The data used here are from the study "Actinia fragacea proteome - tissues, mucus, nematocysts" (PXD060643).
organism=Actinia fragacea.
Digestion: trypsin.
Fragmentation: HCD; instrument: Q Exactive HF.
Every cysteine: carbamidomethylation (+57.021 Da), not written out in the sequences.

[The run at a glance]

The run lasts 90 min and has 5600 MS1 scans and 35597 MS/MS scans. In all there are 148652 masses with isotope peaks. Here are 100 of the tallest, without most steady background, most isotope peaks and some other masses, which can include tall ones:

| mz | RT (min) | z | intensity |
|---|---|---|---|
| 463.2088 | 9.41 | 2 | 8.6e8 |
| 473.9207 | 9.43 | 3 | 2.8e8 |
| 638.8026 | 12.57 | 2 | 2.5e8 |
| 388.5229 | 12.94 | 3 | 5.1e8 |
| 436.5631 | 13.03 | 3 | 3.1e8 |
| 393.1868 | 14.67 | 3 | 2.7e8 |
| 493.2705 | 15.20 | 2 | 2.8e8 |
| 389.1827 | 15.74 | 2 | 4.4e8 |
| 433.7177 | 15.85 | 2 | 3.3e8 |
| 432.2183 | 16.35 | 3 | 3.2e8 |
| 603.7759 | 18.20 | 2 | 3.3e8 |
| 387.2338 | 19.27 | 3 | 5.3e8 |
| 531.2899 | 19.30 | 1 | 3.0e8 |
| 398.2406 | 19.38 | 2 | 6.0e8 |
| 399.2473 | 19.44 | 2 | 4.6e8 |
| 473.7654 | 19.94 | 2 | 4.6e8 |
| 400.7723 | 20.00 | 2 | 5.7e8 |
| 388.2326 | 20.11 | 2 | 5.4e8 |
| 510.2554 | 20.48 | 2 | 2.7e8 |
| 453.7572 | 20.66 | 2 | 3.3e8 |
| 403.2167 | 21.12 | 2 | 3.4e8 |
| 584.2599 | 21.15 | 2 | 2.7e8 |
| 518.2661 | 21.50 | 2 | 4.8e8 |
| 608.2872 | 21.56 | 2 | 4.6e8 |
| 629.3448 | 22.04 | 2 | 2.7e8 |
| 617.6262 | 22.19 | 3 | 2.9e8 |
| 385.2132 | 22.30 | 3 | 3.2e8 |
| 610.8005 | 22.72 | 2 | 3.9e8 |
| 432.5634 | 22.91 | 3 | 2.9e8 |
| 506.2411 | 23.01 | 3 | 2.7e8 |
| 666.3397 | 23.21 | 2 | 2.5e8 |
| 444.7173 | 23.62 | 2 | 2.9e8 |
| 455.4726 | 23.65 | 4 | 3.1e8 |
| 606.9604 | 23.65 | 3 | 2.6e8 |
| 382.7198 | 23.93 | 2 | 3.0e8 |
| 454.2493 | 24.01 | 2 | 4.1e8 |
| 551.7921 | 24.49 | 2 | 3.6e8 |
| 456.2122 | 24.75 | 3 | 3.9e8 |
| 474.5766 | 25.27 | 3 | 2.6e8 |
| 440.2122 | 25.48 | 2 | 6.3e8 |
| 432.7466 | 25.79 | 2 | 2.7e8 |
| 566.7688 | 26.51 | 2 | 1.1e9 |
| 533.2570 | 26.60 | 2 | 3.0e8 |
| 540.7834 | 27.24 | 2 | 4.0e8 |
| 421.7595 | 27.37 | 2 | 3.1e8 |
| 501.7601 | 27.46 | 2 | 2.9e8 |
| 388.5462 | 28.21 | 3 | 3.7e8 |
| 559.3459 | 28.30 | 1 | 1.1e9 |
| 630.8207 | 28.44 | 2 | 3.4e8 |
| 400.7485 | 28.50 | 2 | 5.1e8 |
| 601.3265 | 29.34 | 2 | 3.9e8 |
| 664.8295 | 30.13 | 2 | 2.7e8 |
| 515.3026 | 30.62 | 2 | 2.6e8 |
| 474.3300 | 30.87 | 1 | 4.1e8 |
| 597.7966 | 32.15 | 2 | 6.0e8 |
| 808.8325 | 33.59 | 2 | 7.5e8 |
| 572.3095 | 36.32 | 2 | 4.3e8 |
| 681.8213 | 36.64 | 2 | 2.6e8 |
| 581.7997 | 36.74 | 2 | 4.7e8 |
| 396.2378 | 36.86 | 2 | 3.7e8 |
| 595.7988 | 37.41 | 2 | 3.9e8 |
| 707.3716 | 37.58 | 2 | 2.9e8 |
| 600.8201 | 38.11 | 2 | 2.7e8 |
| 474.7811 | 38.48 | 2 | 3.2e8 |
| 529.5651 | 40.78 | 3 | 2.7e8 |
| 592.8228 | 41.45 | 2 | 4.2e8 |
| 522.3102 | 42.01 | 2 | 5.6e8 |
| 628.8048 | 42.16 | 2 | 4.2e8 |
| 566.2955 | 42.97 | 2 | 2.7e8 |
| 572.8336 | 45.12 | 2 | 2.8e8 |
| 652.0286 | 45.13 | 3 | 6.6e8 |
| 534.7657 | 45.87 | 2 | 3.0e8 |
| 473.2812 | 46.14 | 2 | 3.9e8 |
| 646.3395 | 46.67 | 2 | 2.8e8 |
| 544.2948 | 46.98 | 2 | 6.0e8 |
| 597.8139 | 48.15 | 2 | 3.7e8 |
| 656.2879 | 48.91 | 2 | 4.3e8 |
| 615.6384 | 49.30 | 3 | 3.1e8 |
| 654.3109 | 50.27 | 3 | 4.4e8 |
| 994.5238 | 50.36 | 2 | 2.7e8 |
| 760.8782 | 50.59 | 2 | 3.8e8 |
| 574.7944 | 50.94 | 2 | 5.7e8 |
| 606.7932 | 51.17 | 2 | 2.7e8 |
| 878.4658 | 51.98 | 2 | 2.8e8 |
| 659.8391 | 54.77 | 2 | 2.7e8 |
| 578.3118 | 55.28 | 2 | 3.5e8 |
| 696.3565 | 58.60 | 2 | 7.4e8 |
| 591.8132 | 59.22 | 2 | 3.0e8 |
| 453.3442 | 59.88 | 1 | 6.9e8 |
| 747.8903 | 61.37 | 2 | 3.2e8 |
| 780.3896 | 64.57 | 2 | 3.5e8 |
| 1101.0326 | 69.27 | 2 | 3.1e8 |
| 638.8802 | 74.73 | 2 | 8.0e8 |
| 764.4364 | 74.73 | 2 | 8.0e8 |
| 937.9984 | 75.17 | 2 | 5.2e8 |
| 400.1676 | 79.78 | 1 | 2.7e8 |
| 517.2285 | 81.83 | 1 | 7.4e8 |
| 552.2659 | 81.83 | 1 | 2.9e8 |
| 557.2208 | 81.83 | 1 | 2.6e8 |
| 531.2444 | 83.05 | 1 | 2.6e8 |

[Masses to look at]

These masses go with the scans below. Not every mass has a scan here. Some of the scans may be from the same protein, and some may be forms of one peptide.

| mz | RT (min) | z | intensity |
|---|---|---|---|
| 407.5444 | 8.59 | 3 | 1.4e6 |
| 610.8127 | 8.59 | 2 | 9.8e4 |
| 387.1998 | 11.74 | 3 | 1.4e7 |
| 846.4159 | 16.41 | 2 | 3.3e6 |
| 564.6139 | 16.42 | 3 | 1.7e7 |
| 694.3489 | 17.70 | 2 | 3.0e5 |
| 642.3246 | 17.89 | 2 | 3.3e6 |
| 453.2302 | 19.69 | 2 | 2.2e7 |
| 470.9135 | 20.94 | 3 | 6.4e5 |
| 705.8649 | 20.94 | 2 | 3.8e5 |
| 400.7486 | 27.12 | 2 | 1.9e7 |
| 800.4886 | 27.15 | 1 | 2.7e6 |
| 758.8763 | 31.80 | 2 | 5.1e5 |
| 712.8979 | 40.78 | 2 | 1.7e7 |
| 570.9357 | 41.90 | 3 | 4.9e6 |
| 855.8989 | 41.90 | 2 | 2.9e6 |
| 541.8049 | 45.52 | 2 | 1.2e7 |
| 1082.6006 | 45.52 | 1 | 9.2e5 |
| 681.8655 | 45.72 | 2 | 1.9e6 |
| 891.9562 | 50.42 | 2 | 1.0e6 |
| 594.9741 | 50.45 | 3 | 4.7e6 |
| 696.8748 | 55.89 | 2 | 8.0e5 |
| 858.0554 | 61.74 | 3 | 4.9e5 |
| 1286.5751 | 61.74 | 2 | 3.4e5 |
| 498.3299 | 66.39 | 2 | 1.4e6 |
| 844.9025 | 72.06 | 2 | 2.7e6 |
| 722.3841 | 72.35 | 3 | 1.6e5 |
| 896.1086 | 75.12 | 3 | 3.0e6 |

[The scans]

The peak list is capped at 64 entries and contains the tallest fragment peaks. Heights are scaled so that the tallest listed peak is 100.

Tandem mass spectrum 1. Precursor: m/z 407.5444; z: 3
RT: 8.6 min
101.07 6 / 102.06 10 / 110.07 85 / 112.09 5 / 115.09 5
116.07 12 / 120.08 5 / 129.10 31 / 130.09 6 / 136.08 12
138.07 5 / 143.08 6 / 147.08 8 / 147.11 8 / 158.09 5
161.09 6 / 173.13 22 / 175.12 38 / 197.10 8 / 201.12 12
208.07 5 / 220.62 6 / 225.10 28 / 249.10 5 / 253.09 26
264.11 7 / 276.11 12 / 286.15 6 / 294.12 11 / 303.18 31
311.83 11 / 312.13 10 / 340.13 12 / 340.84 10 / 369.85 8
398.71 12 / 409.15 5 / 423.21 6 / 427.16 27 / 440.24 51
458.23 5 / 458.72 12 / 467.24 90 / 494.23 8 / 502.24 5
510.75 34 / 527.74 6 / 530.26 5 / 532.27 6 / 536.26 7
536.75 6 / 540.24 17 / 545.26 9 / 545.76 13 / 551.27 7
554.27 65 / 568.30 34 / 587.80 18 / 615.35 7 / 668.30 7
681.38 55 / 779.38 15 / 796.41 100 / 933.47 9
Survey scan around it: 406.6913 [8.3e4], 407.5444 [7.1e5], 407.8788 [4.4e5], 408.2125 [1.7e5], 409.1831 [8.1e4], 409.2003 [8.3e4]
Candidate: ISSHDLQHQR - 0.99
From: Guanine nucleotide-binding protein subunit gamma (LOC116304681, A0A6P8ITI3, Actinia tenebrosa)
Assignments: {"101.07": "imm. Q", "110.07": "imm. H", "112.09": "imm. R-NH3", "158.09": "y1-NH3", "173.13": "a2", "175.12": "y1", "197.10": "SH-CO internal", "201.12": "b2", "220.62": "y3++", "225.10": "SH internal", "253.09": "HD internal", "286.15": "y2-NH3", "294.12": "SSH-H2O internal", "303.18": "y2", "311.83": "y7+++", "312.13": "SSH internal", "340.13": "SHD internal", "340.84": "y8+++", "369.85": "y9+++", "398.71": "y6++", "423.21": "y3-NH3", "427.16": "SSHD internal", "440.24": "y3", "458.23": "y7-H2O++", "458.72": "y7-NH3++", "467.24": "y7++", "494.23": "HDLQ internal", "502.24": "y8-NH3++", "510.75": "y8++", "540.24": "b5", "545.26": "y9-H2O++", "545.76": "y9-NH3++", "551.27": "y4-NH3", "554.27": "y9++", "568.30": "y4", "681.38": "y5", "779.38": "y6-NH3", "796.41": "y6", "933.47": "y7"}

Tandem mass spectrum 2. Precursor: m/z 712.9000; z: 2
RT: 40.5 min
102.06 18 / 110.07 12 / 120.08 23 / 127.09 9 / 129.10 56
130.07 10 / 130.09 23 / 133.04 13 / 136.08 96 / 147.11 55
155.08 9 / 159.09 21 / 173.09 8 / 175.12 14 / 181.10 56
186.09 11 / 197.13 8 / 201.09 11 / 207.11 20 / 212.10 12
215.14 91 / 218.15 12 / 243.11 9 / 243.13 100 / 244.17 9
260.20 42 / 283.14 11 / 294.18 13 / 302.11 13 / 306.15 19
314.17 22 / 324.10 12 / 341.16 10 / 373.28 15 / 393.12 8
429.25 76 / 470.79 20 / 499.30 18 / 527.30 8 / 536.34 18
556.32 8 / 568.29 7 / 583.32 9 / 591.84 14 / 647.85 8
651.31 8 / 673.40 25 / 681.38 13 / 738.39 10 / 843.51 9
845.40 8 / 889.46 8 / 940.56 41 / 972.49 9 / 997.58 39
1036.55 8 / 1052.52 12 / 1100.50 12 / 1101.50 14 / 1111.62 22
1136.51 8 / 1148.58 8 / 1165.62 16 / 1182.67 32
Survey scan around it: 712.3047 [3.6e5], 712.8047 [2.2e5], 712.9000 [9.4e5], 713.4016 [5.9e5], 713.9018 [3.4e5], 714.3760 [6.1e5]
Candidate: LEANGPGLHYILK - 0.99
From: Fibronectin type III domain-containing protein-like (LOC116286544, A0A6P8GZP3, Actinia tenebrosa)
Assignments: {"102.06": "imm. E", "110.07": "imm. H", "127.09": "GP-CO internal", "129.10": "y1-H2O", "130.09": "y1-NH3", "136.08": "imm. Y", "147.11": "y1", "155.08": "GP internal", "173.09": "EA-CO internal", "186.09": "AN internal", "201.09": "EA internal", "212.10": "GPG internal", "215.14": "a2", "243.11": "ANG internal", "243.13": "b2", "260.20": "y2", "314.17": "b3", "373.28": "y3", "470.79": "y8++", "499.30": "y9++", "527.30": "LHYI internal", "536.34": "y4", "556.32": "y10++", "568.29": "PGLHY internal", "583.32": "y11-NH3++", "591.84": "y11++", "647.85": "y12-NH3++", "673.40": "y5", "681.38": "PGLHYI internal", "843.51": "y7", "889.46": "b9", "940.56": "y8", "997.58": "y9", "1052.52": "b10", "1111.62": "y10", "1148.58": "b11-NH3", "1182.67": "y11"}

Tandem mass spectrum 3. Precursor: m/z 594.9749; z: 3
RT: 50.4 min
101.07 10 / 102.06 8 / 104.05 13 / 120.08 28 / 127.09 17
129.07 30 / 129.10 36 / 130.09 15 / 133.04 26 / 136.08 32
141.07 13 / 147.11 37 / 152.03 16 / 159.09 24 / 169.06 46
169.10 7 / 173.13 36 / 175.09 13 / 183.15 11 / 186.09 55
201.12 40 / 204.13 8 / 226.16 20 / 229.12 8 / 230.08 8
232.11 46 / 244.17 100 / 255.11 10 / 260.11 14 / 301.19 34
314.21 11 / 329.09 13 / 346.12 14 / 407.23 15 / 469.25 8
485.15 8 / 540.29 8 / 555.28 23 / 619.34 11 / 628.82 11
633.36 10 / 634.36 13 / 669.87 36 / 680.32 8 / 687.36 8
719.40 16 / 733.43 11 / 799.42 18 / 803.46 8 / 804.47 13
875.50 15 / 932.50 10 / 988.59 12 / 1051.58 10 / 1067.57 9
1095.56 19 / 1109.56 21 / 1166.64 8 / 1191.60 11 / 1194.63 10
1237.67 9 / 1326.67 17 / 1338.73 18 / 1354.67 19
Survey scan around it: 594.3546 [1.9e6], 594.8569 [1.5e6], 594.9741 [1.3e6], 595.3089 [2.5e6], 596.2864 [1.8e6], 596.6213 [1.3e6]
Candidate: GQCVTSVFRPLM[Oxidation]FPK - 0.99
From: Fibronectin type III domain-containing protein-like (LOC116286544, A0A6P8GZP3, Actinia tenebrosa)
Assignments: {"101.07": "imm. Q", "104.05": "imm. M", "120.08": "imm. F", "129.10": "y1-H2O", "130.09": "y1-NH3", "133.04": "imm. C(cam)", "147.11": "y1", "169.06": "b2-NH3", "186.09": "b2", "226.16": "y2-H2O", "244.17": "y2", "329.09": "b3-NH3", "346.12": "b3", "619.34": "y10++", "669.87": "y11++", "719.40": "y12++", "799.42": "y13++", "1051.58": "y8", "1237.67": "y10", "1338.73": "y11"}

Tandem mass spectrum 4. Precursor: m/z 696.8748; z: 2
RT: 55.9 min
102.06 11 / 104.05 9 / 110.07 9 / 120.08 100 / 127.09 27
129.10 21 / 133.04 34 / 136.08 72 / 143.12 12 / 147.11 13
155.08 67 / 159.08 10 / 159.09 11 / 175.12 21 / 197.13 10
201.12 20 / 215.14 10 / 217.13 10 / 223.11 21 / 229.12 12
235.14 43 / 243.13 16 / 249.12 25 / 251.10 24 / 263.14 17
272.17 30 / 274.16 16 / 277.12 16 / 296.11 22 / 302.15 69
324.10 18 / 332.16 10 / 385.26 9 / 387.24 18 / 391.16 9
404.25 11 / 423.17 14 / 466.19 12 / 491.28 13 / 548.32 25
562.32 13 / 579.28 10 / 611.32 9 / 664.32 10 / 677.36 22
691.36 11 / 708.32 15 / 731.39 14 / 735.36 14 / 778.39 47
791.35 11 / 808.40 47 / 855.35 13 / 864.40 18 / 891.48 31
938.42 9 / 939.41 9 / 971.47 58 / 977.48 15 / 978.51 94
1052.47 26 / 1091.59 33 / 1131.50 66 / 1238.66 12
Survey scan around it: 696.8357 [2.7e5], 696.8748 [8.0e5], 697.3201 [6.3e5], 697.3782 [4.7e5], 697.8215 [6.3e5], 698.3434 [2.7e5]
Candidate: GPFLSLSEASSGLK - 0.99
From: Collagen alpha-1(XII) chain-like (LOC116300634, A0A6P8IFA0, Actinia tenebrosa)
Assignments: {"102.06": "imm. E", "120.08": "imm. F", "127.09": "a2", "129.10": "y1-H2O", "147.11": "y1", "155.08": "b2", "159.08": "AS internal", "201.12": "LS internal", "274.16": "a3", "302.15": "b3", "404.25": "y4", "491.28": "y5", "562.32": "y6", "691.36": "y7", "778.39": "y8", "891.48": "y9", "978.51": "y10", "1091.59": "y11", "1238.66": "y12"}
Probable co-eluting peptide: FENFM[Oxidation]ELMCR (2+, m/z 696.79): y1 175.12, b2 277.12, b3 391.16, y3 466.19, y4 579.28, y5 708.32, y6 855.35

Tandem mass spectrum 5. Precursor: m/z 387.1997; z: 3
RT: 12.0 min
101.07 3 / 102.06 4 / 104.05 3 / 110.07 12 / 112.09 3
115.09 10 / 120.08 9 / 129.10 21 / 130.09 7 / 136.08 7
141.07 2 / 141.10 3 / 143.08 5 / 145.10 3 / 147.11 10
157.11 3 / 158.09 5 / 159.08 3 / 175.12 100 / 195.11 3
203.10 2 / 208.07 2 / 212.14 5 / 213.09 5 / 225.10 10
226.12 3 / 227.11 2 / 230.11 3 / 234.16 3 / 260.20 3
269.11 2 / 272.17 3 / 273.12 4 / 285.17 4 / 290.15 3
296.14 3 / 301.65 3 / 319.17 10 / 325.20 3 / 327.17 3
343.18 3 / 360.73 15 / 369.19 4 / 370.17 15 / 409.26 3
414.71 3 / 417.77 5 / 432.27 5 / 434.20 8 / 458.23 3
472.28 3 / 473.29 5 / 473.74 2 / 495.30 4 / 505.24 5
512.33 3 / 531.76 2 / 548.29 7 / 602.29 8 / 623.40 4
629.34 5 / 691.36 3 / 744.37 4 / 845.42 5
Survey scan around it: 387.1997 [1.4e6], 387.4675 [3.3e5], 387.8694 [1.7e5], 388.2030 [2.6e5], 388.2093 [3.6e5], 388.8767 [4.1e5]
Candidate: AAATTDYYKR - 0.90
From: Pyruvate dehydrogenase E1 component subunit alpha (LOC116294308, A0A6P8HRK4, Actinia tenebrosa)
Assignments: {"112.09": "imm. R-NH3", "115.09": "a2", "136.08": "imm. Y", "143.08": "b2", "157.11": "y1-H2O", "158.09": "y1-NH3", "175.12": "y1", "473.74": "y7++", "629.34": "y4", "744.37": "y5", "845.42": "y6"}

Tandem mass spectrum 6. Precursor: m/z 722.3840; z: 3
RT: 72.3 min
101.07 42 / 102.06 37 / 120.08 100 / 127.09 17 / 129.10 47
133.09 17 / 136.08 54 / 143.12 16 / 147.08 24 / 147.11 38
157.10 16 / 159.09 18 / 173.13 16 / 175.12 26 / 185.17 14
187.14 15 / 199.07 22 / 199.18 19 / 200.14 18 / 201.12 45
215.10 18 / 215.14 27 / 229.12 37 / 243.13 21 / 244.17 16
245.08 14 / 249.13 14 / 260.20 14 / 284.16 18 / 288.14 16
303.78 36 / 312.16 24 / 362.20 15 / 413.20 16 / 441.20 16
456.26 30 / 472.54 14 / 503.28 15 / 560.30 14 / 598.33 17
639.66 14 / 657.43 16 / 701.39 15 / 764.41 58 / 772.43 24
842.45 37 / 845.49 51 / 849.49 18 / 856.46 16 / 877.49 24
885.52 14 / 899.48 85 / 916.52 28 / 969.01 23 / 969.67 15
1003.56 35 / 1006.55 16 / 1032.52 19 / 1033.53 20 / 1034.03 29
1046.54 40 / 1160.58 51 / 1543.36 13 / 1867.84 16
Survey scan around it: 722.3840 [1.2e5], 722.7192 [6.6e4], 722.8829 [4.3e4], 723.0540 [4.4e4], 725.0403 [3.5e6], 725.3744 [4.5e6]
Candidate: VEARPPNIQNFGPFYLFR - 0.99
From: Fibronectin type III domain-containing protein-like (LOC116286544, A0A6P8GZP3, Actinia tenebrosa)
Assignments: {"101.07": "imm. Q", "102.06": "imm. E", "120.08": "imm. F", "136.08": "imm. Y", "175.12": "y1", "201.12": "a2", "229.12": "b2", "456.26": "b4", "503.28": "b9++", "560.30": "b10++", "598.33": "y4", "764.41": "b7", "842.45": "y6", "849.49": "a8", "877.49": "b8", "899.48": "y7", "969.01": "y16++", "1033.53": "y17++", "1034.03": "y17++ 13C", "1046.54": "y8", "1160.58": "y9"}

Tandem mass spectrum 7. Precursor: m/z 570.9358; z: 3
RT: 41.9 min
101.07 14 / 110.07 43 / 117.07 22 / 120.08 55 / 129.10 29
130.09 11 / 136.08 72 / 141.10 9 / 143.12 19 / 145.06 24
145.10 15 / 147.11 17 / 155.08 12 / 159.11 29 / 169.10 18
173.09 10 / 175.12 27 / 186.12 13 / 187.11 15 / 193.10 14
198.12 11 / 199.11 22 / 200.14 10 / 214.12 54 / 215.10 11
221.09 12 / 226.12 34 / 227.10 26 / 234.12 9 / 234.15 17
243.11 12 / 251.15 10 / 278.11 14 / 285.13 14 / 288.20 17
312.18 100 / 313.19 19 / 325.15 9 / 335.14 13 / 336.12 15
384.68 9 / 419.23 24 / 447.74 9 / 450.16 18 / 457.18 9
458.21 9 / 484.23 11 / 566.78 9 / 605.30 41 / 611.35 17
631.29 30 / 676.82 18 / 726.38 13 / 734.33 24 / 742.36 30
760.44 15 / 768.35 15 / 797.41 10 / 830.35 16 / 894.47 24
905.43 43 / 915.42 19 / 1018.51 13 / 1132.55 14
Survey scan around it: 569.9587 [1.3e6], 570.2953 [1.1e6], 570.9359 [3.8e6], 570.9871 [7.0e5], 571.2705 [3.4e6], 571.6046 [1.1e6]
Candidate: GSVDGYNIYHWGQSK - 0.99
From: Fibronectin type III domain-containing protein-like (LOC116286544, A0A6P8GZP3, Actinia tenebrosa)
Assignments: {"101.07": "imm. Q", "110.07": "imm. H", "117.07": "a2", "129.10": "y1-H2O", "130.09": "y1-NH3", "136.08": "imm. Y", "145.06": "b2", "147.11": "y1", "173.09": "y3-NH3++", "226.12": "b3-H2O", "234.15": "y2", "335.14": "GYN internal", "336.12": "DGY internal", "419.23": "y4", "450.16": "DGYN internal", "566.78": "y9++", "605.30": "y5", "676.82": "y11++", "734.33": "y12++", "742.36": "y6", "905.43": "y7", "1018.51": "y8", "1132.55": "y9"}

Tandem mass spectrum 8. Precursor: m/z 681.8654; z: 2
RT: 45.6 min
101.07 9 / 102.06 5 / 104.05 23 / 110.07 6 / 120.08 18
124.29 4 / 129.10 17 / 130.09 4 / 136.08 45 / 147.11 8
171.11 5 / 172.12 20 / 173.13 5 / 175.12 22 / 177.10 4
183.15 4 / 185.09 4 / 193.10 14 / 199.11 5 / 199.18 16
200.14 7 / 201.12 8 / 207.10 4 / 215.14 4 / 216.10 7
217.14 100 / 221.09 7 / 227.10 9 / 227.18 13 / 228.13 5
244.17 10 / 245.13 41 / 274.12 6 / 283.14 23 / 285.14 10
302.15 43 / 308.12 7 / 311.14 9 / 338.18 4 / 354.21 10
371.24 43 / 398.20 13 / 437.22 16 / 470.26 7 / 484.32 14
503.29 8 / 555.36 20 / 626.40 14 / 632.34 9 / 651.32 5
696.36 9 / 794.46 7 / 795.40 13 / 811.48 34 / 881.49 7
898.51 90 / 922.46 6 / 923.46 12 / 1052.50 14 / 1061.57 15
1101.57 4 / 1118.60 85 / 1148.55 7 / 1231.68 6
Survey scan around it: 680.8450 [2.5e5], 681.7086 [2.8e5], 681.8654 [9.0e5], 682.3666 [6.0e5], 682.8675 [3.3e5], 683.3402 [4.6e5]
Candidate: MLGYSQGAALPVR - 0.99
From: Deleted in malignant brain tumors 1 protein-like isoform X1 (LOC116300431, A0A6P8IAJ2, Actinia tenebrosa)
Assignments: {"101.07": "imm. Q", "104.05": "imm. M", "136.08": "imm. Y", "171.11": "LG internal", "175.12": "y1", "193.10": "GY-CO internal", "216.10": "SQ internal", "217.14": "a2", "221.09": "GY internal", "245.13": "b2", "302.15": "b3", "308.12": "GYS internal", "354.21": "y3-NH3", "371.24": "y3", "484.32": "y4", "555.36": "y5", "626.40": "y6", "794.46": "y8-NH3", "811.48": "y8", "881.49": "y9-NH3", "898.51": "y9", "1061.57": "y10", "1101.57": "y11-NH3", "1118.60": "y11", "1231.68": "y12"}

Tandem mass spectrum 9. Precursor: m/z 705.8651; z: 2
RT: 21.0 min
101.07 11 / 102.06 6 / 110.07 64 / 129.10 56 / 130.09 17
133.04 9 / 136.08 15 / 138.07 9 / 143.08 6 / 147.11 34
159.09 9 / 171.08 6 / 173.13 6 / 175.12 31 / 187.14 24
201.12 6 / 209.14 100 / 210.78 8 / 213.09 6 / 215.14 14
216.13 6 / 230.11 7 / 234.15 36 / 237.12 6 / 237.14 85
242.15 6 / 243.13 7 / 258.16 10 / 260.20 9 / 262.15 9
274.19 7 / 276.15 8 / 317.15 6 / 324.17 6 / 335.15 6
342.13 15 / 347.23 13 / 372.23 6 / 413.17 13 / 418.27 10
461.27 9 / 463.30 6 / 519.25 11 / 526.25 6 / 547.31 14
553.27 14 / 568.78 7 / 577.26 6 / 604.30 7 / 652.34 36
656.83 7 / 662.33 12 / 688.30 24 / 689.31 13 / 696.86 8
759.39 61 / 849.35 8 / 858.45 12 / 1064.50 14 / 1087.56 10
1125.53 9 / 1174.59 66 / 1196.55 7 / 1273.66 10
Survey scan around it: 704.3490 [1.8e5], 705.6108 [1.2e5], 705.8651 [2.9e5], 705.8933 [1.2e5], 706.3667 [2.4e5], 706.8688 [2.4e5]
Candidate: HVSTQVPDEALSK - 0.99
From: Asparagine synthetase [glutamine-hydrolyzing] (LOC116301825, A0A6P8IIX7, Actinia tenebrosa)
Assignments: {"101.07": "imm. Q", "102.06": "imm. E", "110.07": "imm. H", "129.10": "y1-H2O", "130.09": "y1-NH3", "147.11": "y1", "173.13": "LS-CO internal", "201.12": "LS internal", "209.14": "a2", "213.09": "PD internal", "216.13": "y2-H2O", "230.11": "TQ internal", "234.15": "y2", "237.14": "b2", "317.15": "STQ internal", "324.17": "b3", "342.13": "PDE internal", "347.23": "y3", "413.17": "PDEA internal", "418.27": "y4", "526.25": "PDEAL internal", "547.31": "y5", "553.27": "b5", "652.34": "b6", "696.86": "p-H2O++", "759.39": "y7", "858.45": "y8", "1064.50": "b10", "1087.56": "y10", "1174.59": "y11", "1273.66": "y12"}

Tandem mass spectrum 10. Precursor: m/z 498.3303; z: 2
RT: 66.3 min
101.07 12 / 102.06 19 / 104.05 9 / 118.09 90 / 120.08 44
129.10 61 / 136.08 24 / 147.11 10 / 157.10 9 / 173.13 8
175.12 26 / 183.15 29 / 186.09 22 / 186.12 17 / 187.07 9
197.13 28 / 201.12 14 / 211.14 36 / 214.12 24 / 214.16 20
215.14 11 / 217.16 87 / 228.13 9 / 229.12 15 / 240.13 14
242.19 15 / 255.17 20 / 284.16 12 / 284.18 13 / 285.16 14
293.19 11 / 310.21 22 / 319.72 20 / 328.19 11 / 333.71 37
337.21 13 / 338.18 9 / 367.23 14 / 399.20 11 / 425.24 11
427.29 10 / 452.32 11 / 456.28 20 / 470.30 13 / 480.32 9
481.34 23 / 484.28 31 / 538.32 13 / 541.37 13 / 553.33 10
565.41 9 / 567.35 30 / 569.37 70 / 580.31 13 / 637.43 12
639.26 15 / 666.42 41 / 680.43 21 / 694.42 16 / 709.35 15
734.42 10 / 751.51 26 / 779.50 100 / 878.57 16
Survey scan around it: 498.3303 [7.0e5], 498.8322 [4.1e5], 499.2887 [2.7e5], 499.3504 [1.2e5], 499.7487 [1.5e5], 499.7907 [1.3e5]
Candidate: no peptide assigned

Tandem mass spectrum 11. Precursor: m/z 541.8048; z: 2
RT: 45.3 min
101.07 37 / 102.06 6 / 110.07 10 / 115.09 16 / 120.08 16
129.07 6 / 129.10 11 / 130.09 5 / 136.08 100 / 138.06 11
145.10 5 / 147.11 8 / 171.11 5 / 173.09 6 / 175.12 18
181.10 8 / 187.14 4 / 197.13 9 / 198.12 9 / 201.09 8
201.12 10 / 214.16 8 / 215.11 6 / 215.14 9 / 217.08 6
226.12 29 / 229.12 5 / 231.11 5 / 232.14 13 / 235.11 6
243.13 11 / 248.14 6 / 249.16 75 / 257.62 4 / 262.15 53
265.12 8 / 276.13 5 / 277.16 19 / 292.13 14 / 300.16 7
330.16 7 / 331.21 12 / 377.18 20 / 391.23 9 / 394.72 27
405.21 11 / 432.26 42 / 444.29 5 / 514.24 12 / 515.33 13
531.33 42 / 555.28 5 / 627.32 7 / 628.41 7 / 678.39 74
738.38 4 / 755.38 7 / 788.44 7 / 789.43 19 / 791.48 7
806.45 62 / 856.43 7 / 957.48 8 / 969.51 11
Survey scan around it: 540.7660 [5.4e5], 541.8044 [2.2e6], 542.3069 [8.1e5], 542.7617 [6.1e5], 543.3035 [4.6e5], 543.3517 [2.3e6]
Candidate: LYQFVTVGR - 0.99
From: Fibronectin type III domain-containing protein-like (LOC116286544, A0A6P8GZP3, Actinia tenebrosa)
Assignments: {"101.07": "imm. Q", "120.08": "imm. F", "136.08": "imm. Y", "175.12": "y1", "201.12": "VT internal", "215.11": "y2-NH3", "232.14": "y2", "248.14": "QF-CO internal", "249.16": "a2", "276.13": "QF internal", "277.16": "b2", "292.13": "YQ internal", "331.21": "y3", "394.72": "y7-H2O++", "405.21": "b3", "432.26": "y4", "531.33": "y5", "678.39": "y6", "788.44": "y7-H2O", "789.43": "y7-NH3", "806.45": "y7", "969.51": "y8"}

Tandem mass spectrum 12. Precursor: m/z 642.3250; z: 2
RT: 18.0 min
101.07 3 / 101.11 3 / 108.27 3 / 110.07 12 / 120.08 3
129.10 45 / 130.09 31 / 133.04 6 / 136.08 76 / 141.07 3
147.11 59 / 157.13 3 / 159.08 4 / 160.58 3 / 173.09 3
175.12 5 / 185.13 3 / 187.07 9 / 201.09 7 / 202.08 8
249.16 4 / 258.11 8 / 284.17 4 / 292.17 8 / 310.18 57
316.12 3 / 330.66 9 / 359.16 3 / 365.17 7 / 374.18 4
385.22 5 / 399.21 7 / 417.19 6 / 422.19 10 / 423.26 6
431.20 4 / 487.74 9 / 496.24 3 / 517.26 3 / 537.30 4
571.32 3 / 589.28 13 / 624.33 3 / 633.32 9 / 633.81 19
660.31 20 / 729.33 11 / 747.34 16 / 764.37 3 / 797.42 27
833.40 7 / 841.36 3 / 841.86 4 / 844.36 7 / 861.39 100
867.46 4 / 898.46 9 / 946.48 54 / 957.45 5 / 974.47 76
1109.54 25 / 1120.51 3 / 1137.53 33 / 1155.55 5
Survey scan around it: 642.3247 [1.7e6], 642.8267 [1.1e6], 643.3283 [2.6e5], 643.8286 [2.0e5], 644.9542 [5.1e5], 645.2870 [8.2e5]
Candidate: RMETAASNLYK - 0.99
From: Pyruvate dehydrogenase E1 component subunit alpha (LOC116294308, A0A6P8HRK4, Actinia tenebrosa)
Assignments: {"101.11": "imm. K", "129.10": "y1-H2O", "130.09": "y1-NH3", "136.08": "imm. Y", "141.07": "AS-H2O internal", "147.11": "y1", "159.08": "AS internal", "173.09": "TA internal", "202.08": "SN internal", "292.17": "y2-H2O", "310.18": "y2", "330.66": "b6++", "365.17": "b7-H2O++", "374.18": "b7++", "417.19": "b3", "422.19": "b8-H2O++", "423.26": "y3", "431.20": "b8++", "487.74": "b9++", "537.30": "y4", "589.28": "b5", "624.33": "y5", "633.32": "p-H2O++", "633.81": "p-NH3++", "660.31": "b6", "729.33": "b7-H2O", "747.34": "b7", "833.40": "a8", "844.36": "b8-NH3", "861.39": "b8", "867.46": "y8", "946.48": "a9", "957.45": "b9-NH3", "974.47": "b9", "1109.54": "a10", "1120.51": "b10-NH3", "1137.53": "b10"}

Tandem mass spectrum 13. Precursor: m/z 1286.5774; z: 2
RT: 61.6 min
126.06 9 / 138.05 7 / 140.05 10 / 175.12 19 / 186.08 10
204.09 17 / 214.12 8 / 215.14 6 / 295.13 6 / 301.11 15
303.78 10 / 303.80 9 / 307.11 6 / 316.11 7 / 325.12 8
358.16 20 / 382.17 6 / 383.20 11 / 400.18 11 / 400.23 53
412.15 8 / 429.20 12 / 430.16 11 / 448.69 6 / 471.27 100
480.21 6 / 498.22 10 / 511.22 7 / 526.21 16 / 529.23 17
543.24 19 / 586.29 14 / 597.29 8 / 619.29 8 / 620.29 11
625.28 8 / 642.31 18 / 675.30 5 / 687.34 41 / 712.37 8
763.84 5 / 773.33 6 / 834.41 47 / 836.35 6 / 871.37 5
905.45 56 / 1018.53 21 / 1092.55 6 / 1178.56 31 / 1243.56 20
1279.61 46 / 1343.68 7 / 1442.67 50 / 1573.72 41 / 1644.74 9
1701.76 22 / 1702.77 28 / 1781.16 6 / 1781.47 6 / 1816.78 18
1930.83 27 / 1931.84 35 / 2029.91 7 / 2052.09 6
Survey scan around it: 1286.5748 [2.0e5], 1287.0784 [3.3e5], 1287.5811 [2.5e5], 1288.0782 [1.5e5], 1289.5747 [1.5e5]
Candidate: IEDANVNDGAMYTCIAFTDAPQR - 0.99
From: Fibronectin type III domain-containing protein-like (LOC116286544, A0A6P8GZP3, Actinia tenebrosa)
Assignments: {"175.12": "y1", "214.12": "NV internal", "215.14": "a2", "301.11": "DAN internal", "316.11": "EDA internal", "358.16": "b3", "383.20": "y3-NH3", "400.18": "DANV internal", "400.23": "y3", "429.20": "b4", "430.16": "EDAN internal", "471.27": "y4", "526.21": "b5-NH3", "543.24": "b5", "586.29": "y5", "625.28": "b6-NH3", "642.31": "b6", "687.34": "y6", "834.41": "y7", "871.37": "b8", "905.45": "y8", "1018.53": "y9", "1178.56": "y10", "1279.61": "y11", "1442.67": "y12", "1573.72": "y13", "1644.74": "y14", "1701.76": "y15", "1702.77": "y15 13C", "1816.78": "y16", "1930.83": "y17", "1931.84": "y17 13C", "2029.91": "y18"}

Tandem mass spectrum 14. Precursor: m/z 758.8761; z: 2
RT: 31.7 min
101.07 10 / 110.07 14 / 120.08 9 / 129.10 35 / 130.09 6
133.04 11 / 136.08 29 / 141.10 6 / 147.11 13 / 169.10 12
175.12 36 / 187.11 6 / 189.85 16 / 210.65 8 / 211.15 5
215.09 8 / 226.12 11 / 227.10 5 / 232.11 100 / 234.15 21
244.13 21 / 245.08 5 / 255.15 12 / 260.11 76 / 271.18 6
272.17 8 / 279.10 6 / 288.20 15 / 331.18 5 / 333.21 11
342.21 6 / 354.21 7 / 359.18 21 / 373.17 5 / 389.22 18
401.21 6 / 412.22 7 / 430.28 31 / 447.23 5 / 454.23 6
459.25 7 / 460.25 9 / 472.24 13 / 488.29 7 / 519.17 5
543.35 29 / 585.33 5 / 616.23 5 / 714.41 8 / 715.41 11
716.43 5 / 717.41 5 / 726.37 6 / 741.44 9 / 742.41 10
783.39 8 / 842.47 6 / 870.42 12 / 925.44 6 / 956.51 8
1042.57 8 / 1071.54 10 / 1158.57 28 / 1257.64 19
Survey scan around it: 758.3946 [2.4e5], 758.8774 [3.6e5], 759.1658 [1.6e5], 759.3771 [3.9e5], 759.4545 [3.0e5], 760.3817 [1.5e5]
Candidate: CVVSN[Deamidated]NQGNPLVSK - 0.90; alternatively CVVSNN[Deamidated]QGNPLVSK - 0.10
From: Fibronectin type III domain-containing protein-like (LOC116286544, A0A6P8GZP3, Actinia tenebrosa)
Assignments for the leading candidate: {"101.07": "imm. Q", "129.10": "y1-H2O", "130.09": "y1-NH3", "133.04": "a1", "147.11": "y1", "169.10": "VS-H2O internal", "187.11": "VS internal", "211.15": "PL internal", "232.11": "a2", "234.15": "y2", "260.11": "b2", "331.18": "a3", "333.21": "y3", "359.18": "b3", "401.21": "VVSN[Deamidated] internal", "543.35": "y5", "714.41": "y7", "842.47": "y8", "956.51": "y9", "1071.54": "y10", "1158.57": "y11", "1257.64": "y12"}

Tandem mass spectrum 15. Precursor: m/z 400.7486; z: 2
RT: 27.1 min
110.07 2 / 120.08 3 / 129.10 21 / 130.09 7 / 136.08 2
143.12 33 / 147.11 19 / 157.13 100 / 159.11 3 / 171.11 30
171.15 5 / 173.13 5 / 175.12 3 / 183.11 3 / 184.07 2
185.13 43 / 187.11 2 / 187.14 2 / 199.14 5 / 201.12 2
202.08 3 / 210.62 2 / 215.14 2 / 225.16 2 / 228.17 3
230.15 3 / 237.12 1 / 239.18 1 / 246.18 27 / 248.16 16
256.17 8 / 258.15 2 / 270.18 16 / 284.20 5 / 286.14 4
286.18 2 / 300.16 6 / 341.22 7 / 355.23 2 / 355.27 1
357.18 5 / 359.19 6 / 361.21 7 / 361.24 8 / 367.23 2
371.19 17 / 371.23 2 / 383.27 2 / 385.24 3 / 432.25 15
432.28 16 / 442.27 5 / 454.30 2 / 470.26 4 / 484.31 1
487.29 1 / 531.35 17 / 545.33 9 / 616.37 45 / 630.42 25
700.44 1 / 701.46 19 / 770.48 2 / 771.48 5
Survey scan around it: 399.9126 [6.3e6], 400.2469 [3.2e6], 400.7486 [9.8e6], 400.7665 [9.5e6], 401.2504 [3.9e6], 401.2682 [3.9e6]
Candidate: AIAIADVK - 0.95
From: Fibronectin type III domain-containing protein-like (LOC116286544, A0A6P8GZP3, Actinia tenebrosa)
Assignments: {"129.10": "y1-H2O", "130.09": "y1-NH3", "147.11": "y1", "157.13": "a2", "185.13": "b2", "228.17": "a3", "246.18": "y2", "256.17": "b3", "286.14": "ADV internal", "300.16": "IAD internal", "361.21": "y3", "371.19": "AIAD internal", "432.25": "y4", "545.33": "y5", "616.37": "y6"}

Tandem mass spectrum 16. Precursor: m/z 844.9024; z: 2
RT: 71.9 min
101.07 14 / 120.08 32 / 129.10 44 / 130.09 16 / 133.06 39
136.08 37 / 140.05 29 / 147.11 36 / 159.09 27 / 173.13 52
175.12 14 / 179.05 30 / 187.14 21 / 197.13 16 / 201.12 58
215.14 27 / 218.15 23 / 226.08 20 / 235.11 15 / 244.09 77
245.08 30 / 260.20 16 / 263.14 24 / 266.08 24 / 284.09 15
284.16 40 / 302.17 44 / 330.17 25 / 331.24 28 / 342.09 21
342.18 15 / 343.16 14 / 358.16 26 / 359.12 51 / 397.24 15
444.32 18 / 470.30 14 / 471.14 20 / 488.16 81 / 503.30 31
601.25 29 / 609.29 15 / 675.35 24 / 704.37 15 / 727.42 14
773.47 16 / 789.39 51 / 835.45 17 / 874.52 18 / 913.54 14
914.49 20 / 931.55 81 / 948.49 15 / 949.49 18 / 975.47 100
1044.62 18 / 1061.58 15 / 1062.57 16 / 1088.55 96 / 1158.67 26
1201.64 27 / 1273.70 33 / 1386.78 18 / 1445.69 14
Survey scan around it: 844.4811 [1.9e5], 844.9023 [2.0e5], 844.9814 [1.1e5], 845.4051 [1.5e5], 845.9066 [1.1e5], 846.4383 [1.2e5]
Candidate: not identified

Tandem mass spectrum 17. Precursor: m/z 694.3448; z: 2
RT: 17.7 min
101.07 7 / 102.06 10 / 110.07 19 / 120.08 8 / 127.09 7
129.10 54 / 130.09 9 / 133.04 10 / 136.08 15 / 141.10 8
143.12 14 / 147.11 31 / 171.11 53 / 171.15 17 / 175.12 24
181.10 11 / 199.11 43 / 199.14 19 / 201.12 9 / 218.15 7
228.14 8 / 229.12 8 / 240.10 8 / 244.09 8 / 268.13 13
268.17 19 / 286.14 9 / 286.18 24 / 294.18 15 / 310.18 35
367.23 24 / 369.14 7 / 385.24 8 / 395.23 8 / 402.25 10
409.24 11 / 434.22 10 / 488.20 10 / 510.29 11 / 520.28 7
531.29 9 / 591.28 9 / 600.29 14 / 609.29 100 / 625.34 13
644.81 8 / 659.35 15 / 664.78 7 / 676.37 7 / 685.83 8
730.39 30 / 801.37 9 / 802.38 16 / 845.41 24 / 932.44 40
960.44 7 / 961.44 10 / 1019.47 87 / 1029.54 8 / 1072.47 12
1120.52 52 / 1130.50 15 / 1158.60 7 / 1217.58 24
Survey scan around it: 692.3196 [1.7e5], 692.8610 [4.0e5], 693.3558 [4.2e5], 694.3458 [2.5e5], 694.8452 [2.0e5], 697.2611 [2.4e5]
Candidate: VAPTSSDAQENIR - 0.99
From: Asparagine synthetase [glutamine-hydrolyzing] (LOC116301825, A0A6P8IIX7, Actinia tenebrosa)
Assignments: {"101.07": "imm. Q", "102.06": "imm. E", "143.12": "a2", "171.11": "b2", "175.12": "y1", "181.10": "PT-H2O internal", "199.11": "PT internal", "228.14": "NI internal", "244.09": "EN internal", "268.13": "PTS-H2O internal", "268.17": "b3", "286.14": "PTS internal", "402.25": "y3", "488.20": "PTSSD internal", "531.29": "y4", "600.29": "y11-H2O++", "609.29": "y11++", "644.81": "y12++", "659.35": "y5", "685.83": "p-NH3++", "730.39": "y6", "845.41": "y7", "932.44": "y8", "1019.47": "y9", "1120.52": "y10", "1217.58": "y11"}

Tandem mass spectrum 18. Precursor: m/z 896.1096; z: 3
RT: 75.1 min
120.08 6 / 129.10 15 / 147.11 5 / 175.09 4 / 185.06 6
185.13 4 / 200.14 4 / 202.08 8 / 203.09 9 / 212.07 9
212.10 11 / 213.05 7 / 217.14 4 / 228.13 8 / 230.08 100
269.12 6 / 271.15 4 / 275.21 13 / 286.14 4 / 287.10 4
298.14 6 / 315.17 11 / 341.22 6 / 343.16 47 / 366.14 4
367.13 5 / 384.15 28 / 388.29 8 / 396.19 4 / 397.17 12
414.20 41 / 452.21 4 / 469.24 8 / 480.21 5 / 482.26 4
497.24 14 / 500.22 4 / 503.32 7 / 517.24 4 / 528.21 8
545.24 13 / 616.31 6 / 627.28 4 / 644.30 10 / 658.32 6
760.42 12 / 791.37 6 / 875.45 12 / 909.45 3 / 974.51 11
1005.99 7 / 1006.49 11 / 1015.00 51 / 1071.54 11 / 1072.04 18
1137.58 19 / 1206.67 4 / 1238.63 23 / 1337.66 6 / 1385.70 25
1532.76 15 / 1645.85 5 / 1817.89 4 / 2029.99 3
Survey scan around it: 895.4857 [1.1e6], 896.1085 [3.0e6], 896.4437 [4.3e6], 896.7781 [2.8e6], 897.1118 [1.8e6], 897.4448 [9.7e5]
Candidate: DNIAMLPNGDLFFTYVDQEDIKK - 0.99
From: Fibronectin type III domain-containing protein-like (LOC116286544, A0A6P8GZP3, Actinia tenebrosa)
Assignments: {"120.08": "imm. F", "129.10": "y1-H2O", "147.11": "y1", "175.09": "AM-CO internal", "185.13": "IA internal", "200.14": "NI-CO internal", "202.08": "a2", "203.09": "AM internal", "212.07": "b2-H2O", "212.10": "PN internal", "213.05": "b2-NH3", "228.13": "NI internal", "230.08": "b2", "269.12": "PNG internal", "275.21": "y2", "286.14": "GDL internal", "287.10": "NGD internal", "315.17": "a3", "343.16": "b3", "384.15": "PNGD internal", "388.29": "y3", "396.19": "b4-H2O", "397.17": "b4-NH3", "414.20": "b4", "497.24": "PNGDL internal", "503.32": "y4", "517.24": "a5", "528.21": "b5-NH3", "545.24": "b5", "644.30": "PNGDLF internal", "658.32": "b6", "760.42": "y6", "875.45": "y7", "909.45": "y15++", "974.51": "y8", "1005.99": "y17-H2O++", "1006.49": "y17-NH3++", "1015.00": "y17++", "1071.54": "y18++", "1072.04": "y18++ 13C", "1137.58": "y9", "1238.63": "y10", "1385.70": "y11", "1532.76": "y12", "1645.85": "y13", "1817.89": "y15"}

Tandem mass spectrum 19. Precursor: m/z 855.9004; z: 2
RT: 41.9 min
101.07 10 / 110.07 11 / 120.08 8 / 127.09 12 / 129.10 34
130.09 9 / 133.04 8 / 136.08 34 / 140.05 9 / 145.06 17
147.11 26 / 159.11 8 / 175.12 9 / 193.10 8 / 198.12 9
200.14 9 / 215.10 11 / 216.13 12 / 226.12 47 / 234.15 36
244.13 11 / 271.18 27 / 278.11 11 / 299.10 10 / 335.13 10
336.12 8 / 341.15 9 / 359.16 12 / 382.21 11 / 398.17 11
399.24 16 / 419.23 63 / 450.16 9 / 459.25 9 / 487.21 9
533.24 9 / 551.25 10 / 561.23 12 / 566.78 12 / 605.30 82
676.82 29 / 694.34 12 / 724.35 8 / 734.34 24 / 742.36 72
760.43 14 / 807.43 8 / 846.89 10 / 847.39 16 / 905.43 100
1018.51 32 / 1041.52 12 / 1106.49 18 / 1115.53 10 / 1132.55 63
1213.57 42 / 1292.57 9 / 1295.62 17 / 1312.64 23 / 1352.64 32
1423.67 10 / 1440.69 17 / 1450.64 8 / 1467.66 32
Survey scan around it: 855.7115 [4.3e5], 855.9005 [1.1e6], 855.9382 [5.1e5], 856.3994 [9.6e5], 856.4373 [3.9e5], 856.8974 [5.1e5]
The same neutral mass as scan 7, in a different charge state and at about the same time. The peaks in common include that scan's y5, y6, y7, y8, y9, y9++, y11++ and y12++.
Candidate: GSVDGYNIYHWGQSK - 0.99
From: Fibronectin type III domain-containing protein-like (LOC116286544, A0A6P8GZP3, Actinia tenebrosa)
Assignments: {"101.07": "imm. Q", "110.07": "imm. H", "129.10": "y1-H2O", "130.09": "y1-NH3", "136.08": "imm. Y", "145.06": "b2", "147.11": "y1", "215.10": "VD internal", "216.13": "a3", "226.12": "b3-H2O", "234.15": "y2", "244.13": "b3", "278.11": "YN internal", "335.13": "GYN internal", "336.12": "DGY internal", "341.15": "b4-H2O", "359.16": "b4", "398.17": "b5-H2O", "419.23": "y4", "450.16": "DGYN internal", "487.21": "YHW internal", "561.23": "b6-H2O", "566.78": "y9++", "605.30": "y5", "676.82": "y11++", "724.35": "y6-H2O", "734.34": "y12++", "742.36": "y6", "846.89": "p-H2O++", "847.39": "p-NH3++", "905.43": "y7", "1018.51": "y8", "1106.49": "b10", "1115.53": "y9-NH3", "1132.55": "y9", "1292.57": "b11", "1295.62": "y10", "1352.64": "y11", "1450.64": "y12-NH3", "1467.66": "y12"}

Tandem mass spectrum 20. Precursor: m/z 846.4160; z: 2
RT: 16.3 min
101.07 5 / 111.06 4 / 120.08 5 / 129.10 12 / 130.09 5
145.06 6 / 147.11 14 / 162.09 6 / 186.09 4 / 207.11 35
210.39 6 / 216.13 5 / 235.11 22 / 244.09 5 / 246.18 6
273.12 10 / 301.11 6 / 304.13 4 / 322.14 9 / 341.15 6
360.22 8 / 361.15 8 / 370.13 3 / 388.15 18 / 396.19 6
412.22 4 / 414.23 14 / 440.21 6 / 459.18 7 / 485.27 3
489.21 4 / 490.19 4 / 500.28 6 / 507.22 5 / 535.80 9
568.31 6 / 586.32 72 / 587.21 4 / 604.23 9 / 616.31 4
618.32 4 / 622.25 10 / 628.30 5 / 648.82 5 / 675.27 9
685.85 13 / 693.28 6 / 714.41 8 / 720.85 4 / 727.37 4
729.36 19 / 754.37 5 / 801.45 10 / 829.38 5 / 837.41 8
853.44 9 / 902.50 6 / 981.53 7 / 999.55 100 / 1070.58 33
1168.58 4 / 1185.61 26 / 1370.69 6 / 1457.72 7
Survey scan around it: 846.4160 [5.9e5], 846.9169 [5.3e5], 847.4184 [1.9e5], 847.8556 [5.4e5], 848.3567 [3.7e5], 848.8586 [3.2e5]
Candidate: SFSGQDAPTSKPENVK - 0.99
From: Fibronectin type III domain-containing protein-like (LOC116286544, A0A6P8GZP3, Actinia tenebrosa)
Assignments: {"101.07": "imm. Q", "120.08": "imm. F", "129.10": "y1-H2O", "130.09": "y1-NH3", "145.06": "SG internal", "147.11": "y1", "186.09": "GQ internal", "207.11": "a2", "216.13": "SK internal", "235.11": "b2", "244.09": "QD internal", "246.18": "y2", "273.12": "SGQ internal", "301.11": "GQD internal", "304.13": "b3-H2O", "322.14": "b3", "341.15": "PEN internal", "360.22": "y3", "361.15": "b4-H2O", "388.15": "SGQD internal", "414.23": "PTSK internal", "440.21": "PENV internal", "489.21": "b5-H2O", "490.19": "b5-NH3", "500.28": "y9++", "507.22": "b5", "535.80": "y10++", "568.31": "y5-H2O", "586.32": "y5", "604.23": "b6-H2O", "622.25": "b6", "648.82": "y12-NH3++", "675.27": "b7-H2O", "685.85": "y13++", "693.28": "b7", "714.41": "y6", "720.85": "y14-NH3++", "729.36": "y14++", "801.45": "y7", "837.41": "p-H2O++", "902.50": "y8", "981.53": "y9-H2O", "999.55": "y9", "1070.58": "y10", "1168.58": "y11-NH3", "1185.61": "y11", "1370.69": "y13", "1457.72": "y14"}

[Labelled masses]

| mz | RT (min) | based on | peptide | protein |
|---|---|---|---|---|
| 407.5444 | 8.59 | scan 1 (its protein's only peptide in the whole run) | ISSHDLQHQR | Guanine nucleotide-binding protein subunit gamma (A0A6P8ITI3) (rests on one peptide) |
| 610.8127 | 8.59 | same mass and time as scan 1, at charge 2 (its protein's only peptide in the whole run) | ISSHDLQHQR | Guanine nucleotide-binding protein subunit gamma (A0A6P8ITI3) (rests on one peptide) |
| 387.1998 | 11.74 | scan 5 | AAATTDYYKR | Pyruvate dehydrogenase E1 component subunit alpha (A0A6P8HRK4) |
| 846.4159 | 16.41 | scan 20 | SFSGQDAPTSKPENVK | Fibronectin type III domain-containing protein-like (A0A6P8GZP3) |
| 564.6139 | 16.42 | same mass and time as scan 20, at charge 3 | SFSGQDAPTSKPENVK | Fibronectin type III domain-containing protein-like (A0A6P8GZP3) |
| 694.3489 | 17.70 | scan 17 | VAPTSSDAQENIR | Asparagine synthetase [glutamine-hydrolyzing] (A0A6P8IIX7) |
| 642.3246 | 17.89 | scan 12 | RMETAASNLYK | Pyruvate dehydrogenase E1 component subunit alpha (A0A6P8HRK4) |
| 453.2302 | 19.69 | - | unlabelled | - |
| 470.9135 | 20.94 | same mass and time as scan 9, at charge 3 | HVSTQVPDEALSK | Asparagine synthetase [glutamine-hydrolyzing] (A0A6P8IIX7) |
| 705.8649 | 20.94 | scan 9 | HVSTQVPDEALSK | Asparagine synthetase [glutamine-hydrolyzing] (A0A6P8IIX7) |
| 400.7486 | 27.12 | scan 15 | AIAIADVK | Fibronectin type III domain-containing protein-like (A0A6P8GZP3) |
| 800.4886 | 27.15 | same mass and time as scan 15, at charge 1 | AIAIADVK | Fibronectin type III domain-containing protein-like (A0A6P8GZP3) |
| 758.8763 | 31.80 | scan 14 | CVVSN[Deamidated]NQGNPLVSK (site uncertain) | Fibronectin type III domain-containing protein-like (A0A6P8GZP3) |
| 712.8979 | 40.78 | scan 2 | LEANGPGLHYILK | Fibronectin type III domain-containing protein-like (A0A6P8GZP3) |
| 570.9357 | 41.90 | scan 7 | GSVDGYNIYHWGQSK | Fibronectin type III domain-containing protein-like (A0A6P8GZP3) |
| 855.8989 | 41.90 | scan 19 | GSVDGYNIYHWGQSK | Fibronectin type III domain-containing protein-like (A0A6P8GZP3) |
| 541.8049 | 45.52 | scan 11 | LYQFVTVGR | Fibronectin type III domain-containing protein-like (A0A6P8GZP3) |
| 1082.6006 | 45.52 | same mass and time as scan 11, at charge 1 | LYQFVTVGR | Fibronectin type III domain-containing protein-like (A0A6P8GZP3) |
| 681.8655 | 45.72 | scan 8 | MLGYSQGAALPVR | Deleted in malignant brain tumors 1 protein-like isoform X1 (A0A6P8IAJ2) |
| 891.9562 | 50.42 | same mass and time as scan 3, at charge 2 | GQCVTSVFRPLM[Oxidation]FPK | Fibronectin type III domain-containing protein-like (A0A6P8GZP3) |
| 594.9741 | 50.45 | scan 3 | GQCVTSVFRPLM[Oxidation]FPK | Fibronectin type III domain-containing protein-like (A0A6P8GZP3) |
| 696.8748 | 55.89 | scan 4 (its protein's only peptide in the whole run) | GPFLSLSEASSGLK | Collagen alpha-1(XII) chain-like (A0A6P8IFA0) (rests on one peptide) |
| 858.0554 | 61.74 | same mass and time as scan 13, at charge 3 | IEDANVNDGAMYTCIAFTDAPQR | Fibronectin type III domain-containing protein-like (A0A6P8GZP3) |
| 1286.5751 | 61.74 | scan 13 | IEDANVNDGAMYTCIAFTDAPQR | Fibronectin type III domain-containing protein-like (A0A6P8GZP3) |
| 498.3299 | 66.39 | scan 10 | unlabelled | - |
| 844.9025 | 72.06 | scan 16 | unlabelled | - |
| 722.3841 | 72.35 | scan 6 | VEARPPNIQNFGPFYLFR | Fibronectin type III domain-containing protein-like (A0A6P8GZP3) |
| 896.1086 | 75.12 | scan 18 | DNIAMLPNGDLFFTYVDQEDIKK | Fibronectin type III domain-containing protein-like (A0A6P8GZP3) |

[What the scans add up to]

- Scans 2, 3, 6, 7, 11, 13, 14, 15, 18, 19 and 20: 10 peptides of Fibronectin type III domain-containing protein-like (LOC116286544, A0A6P8GZP3, Actinia tenebrosa). These scans cover residues 180-202, 325-338, 438-455, 594-616, 621-628, 723-737, 759-771, 829-844, 865-879 and 1120-1128 of its 1283 residues.
- Scans 5 and 12: 2 peptides of Pyruvate dehydrogenase E1 component subunit alpha (LOC116294308, A0A6P8HRK4, Actinia tenebrosa). These scans cover residues 76-86 and 239-248 of its 394 residues.
- Scans 9 and 17: 2 peptides of Asparagine synthetase [glutamine-hydrolyzing] (LOC116301825, A0A6P8IIX7, Actinia tenebrosa). These scans cover residues 222-234 and 488-500 of its 556 residues.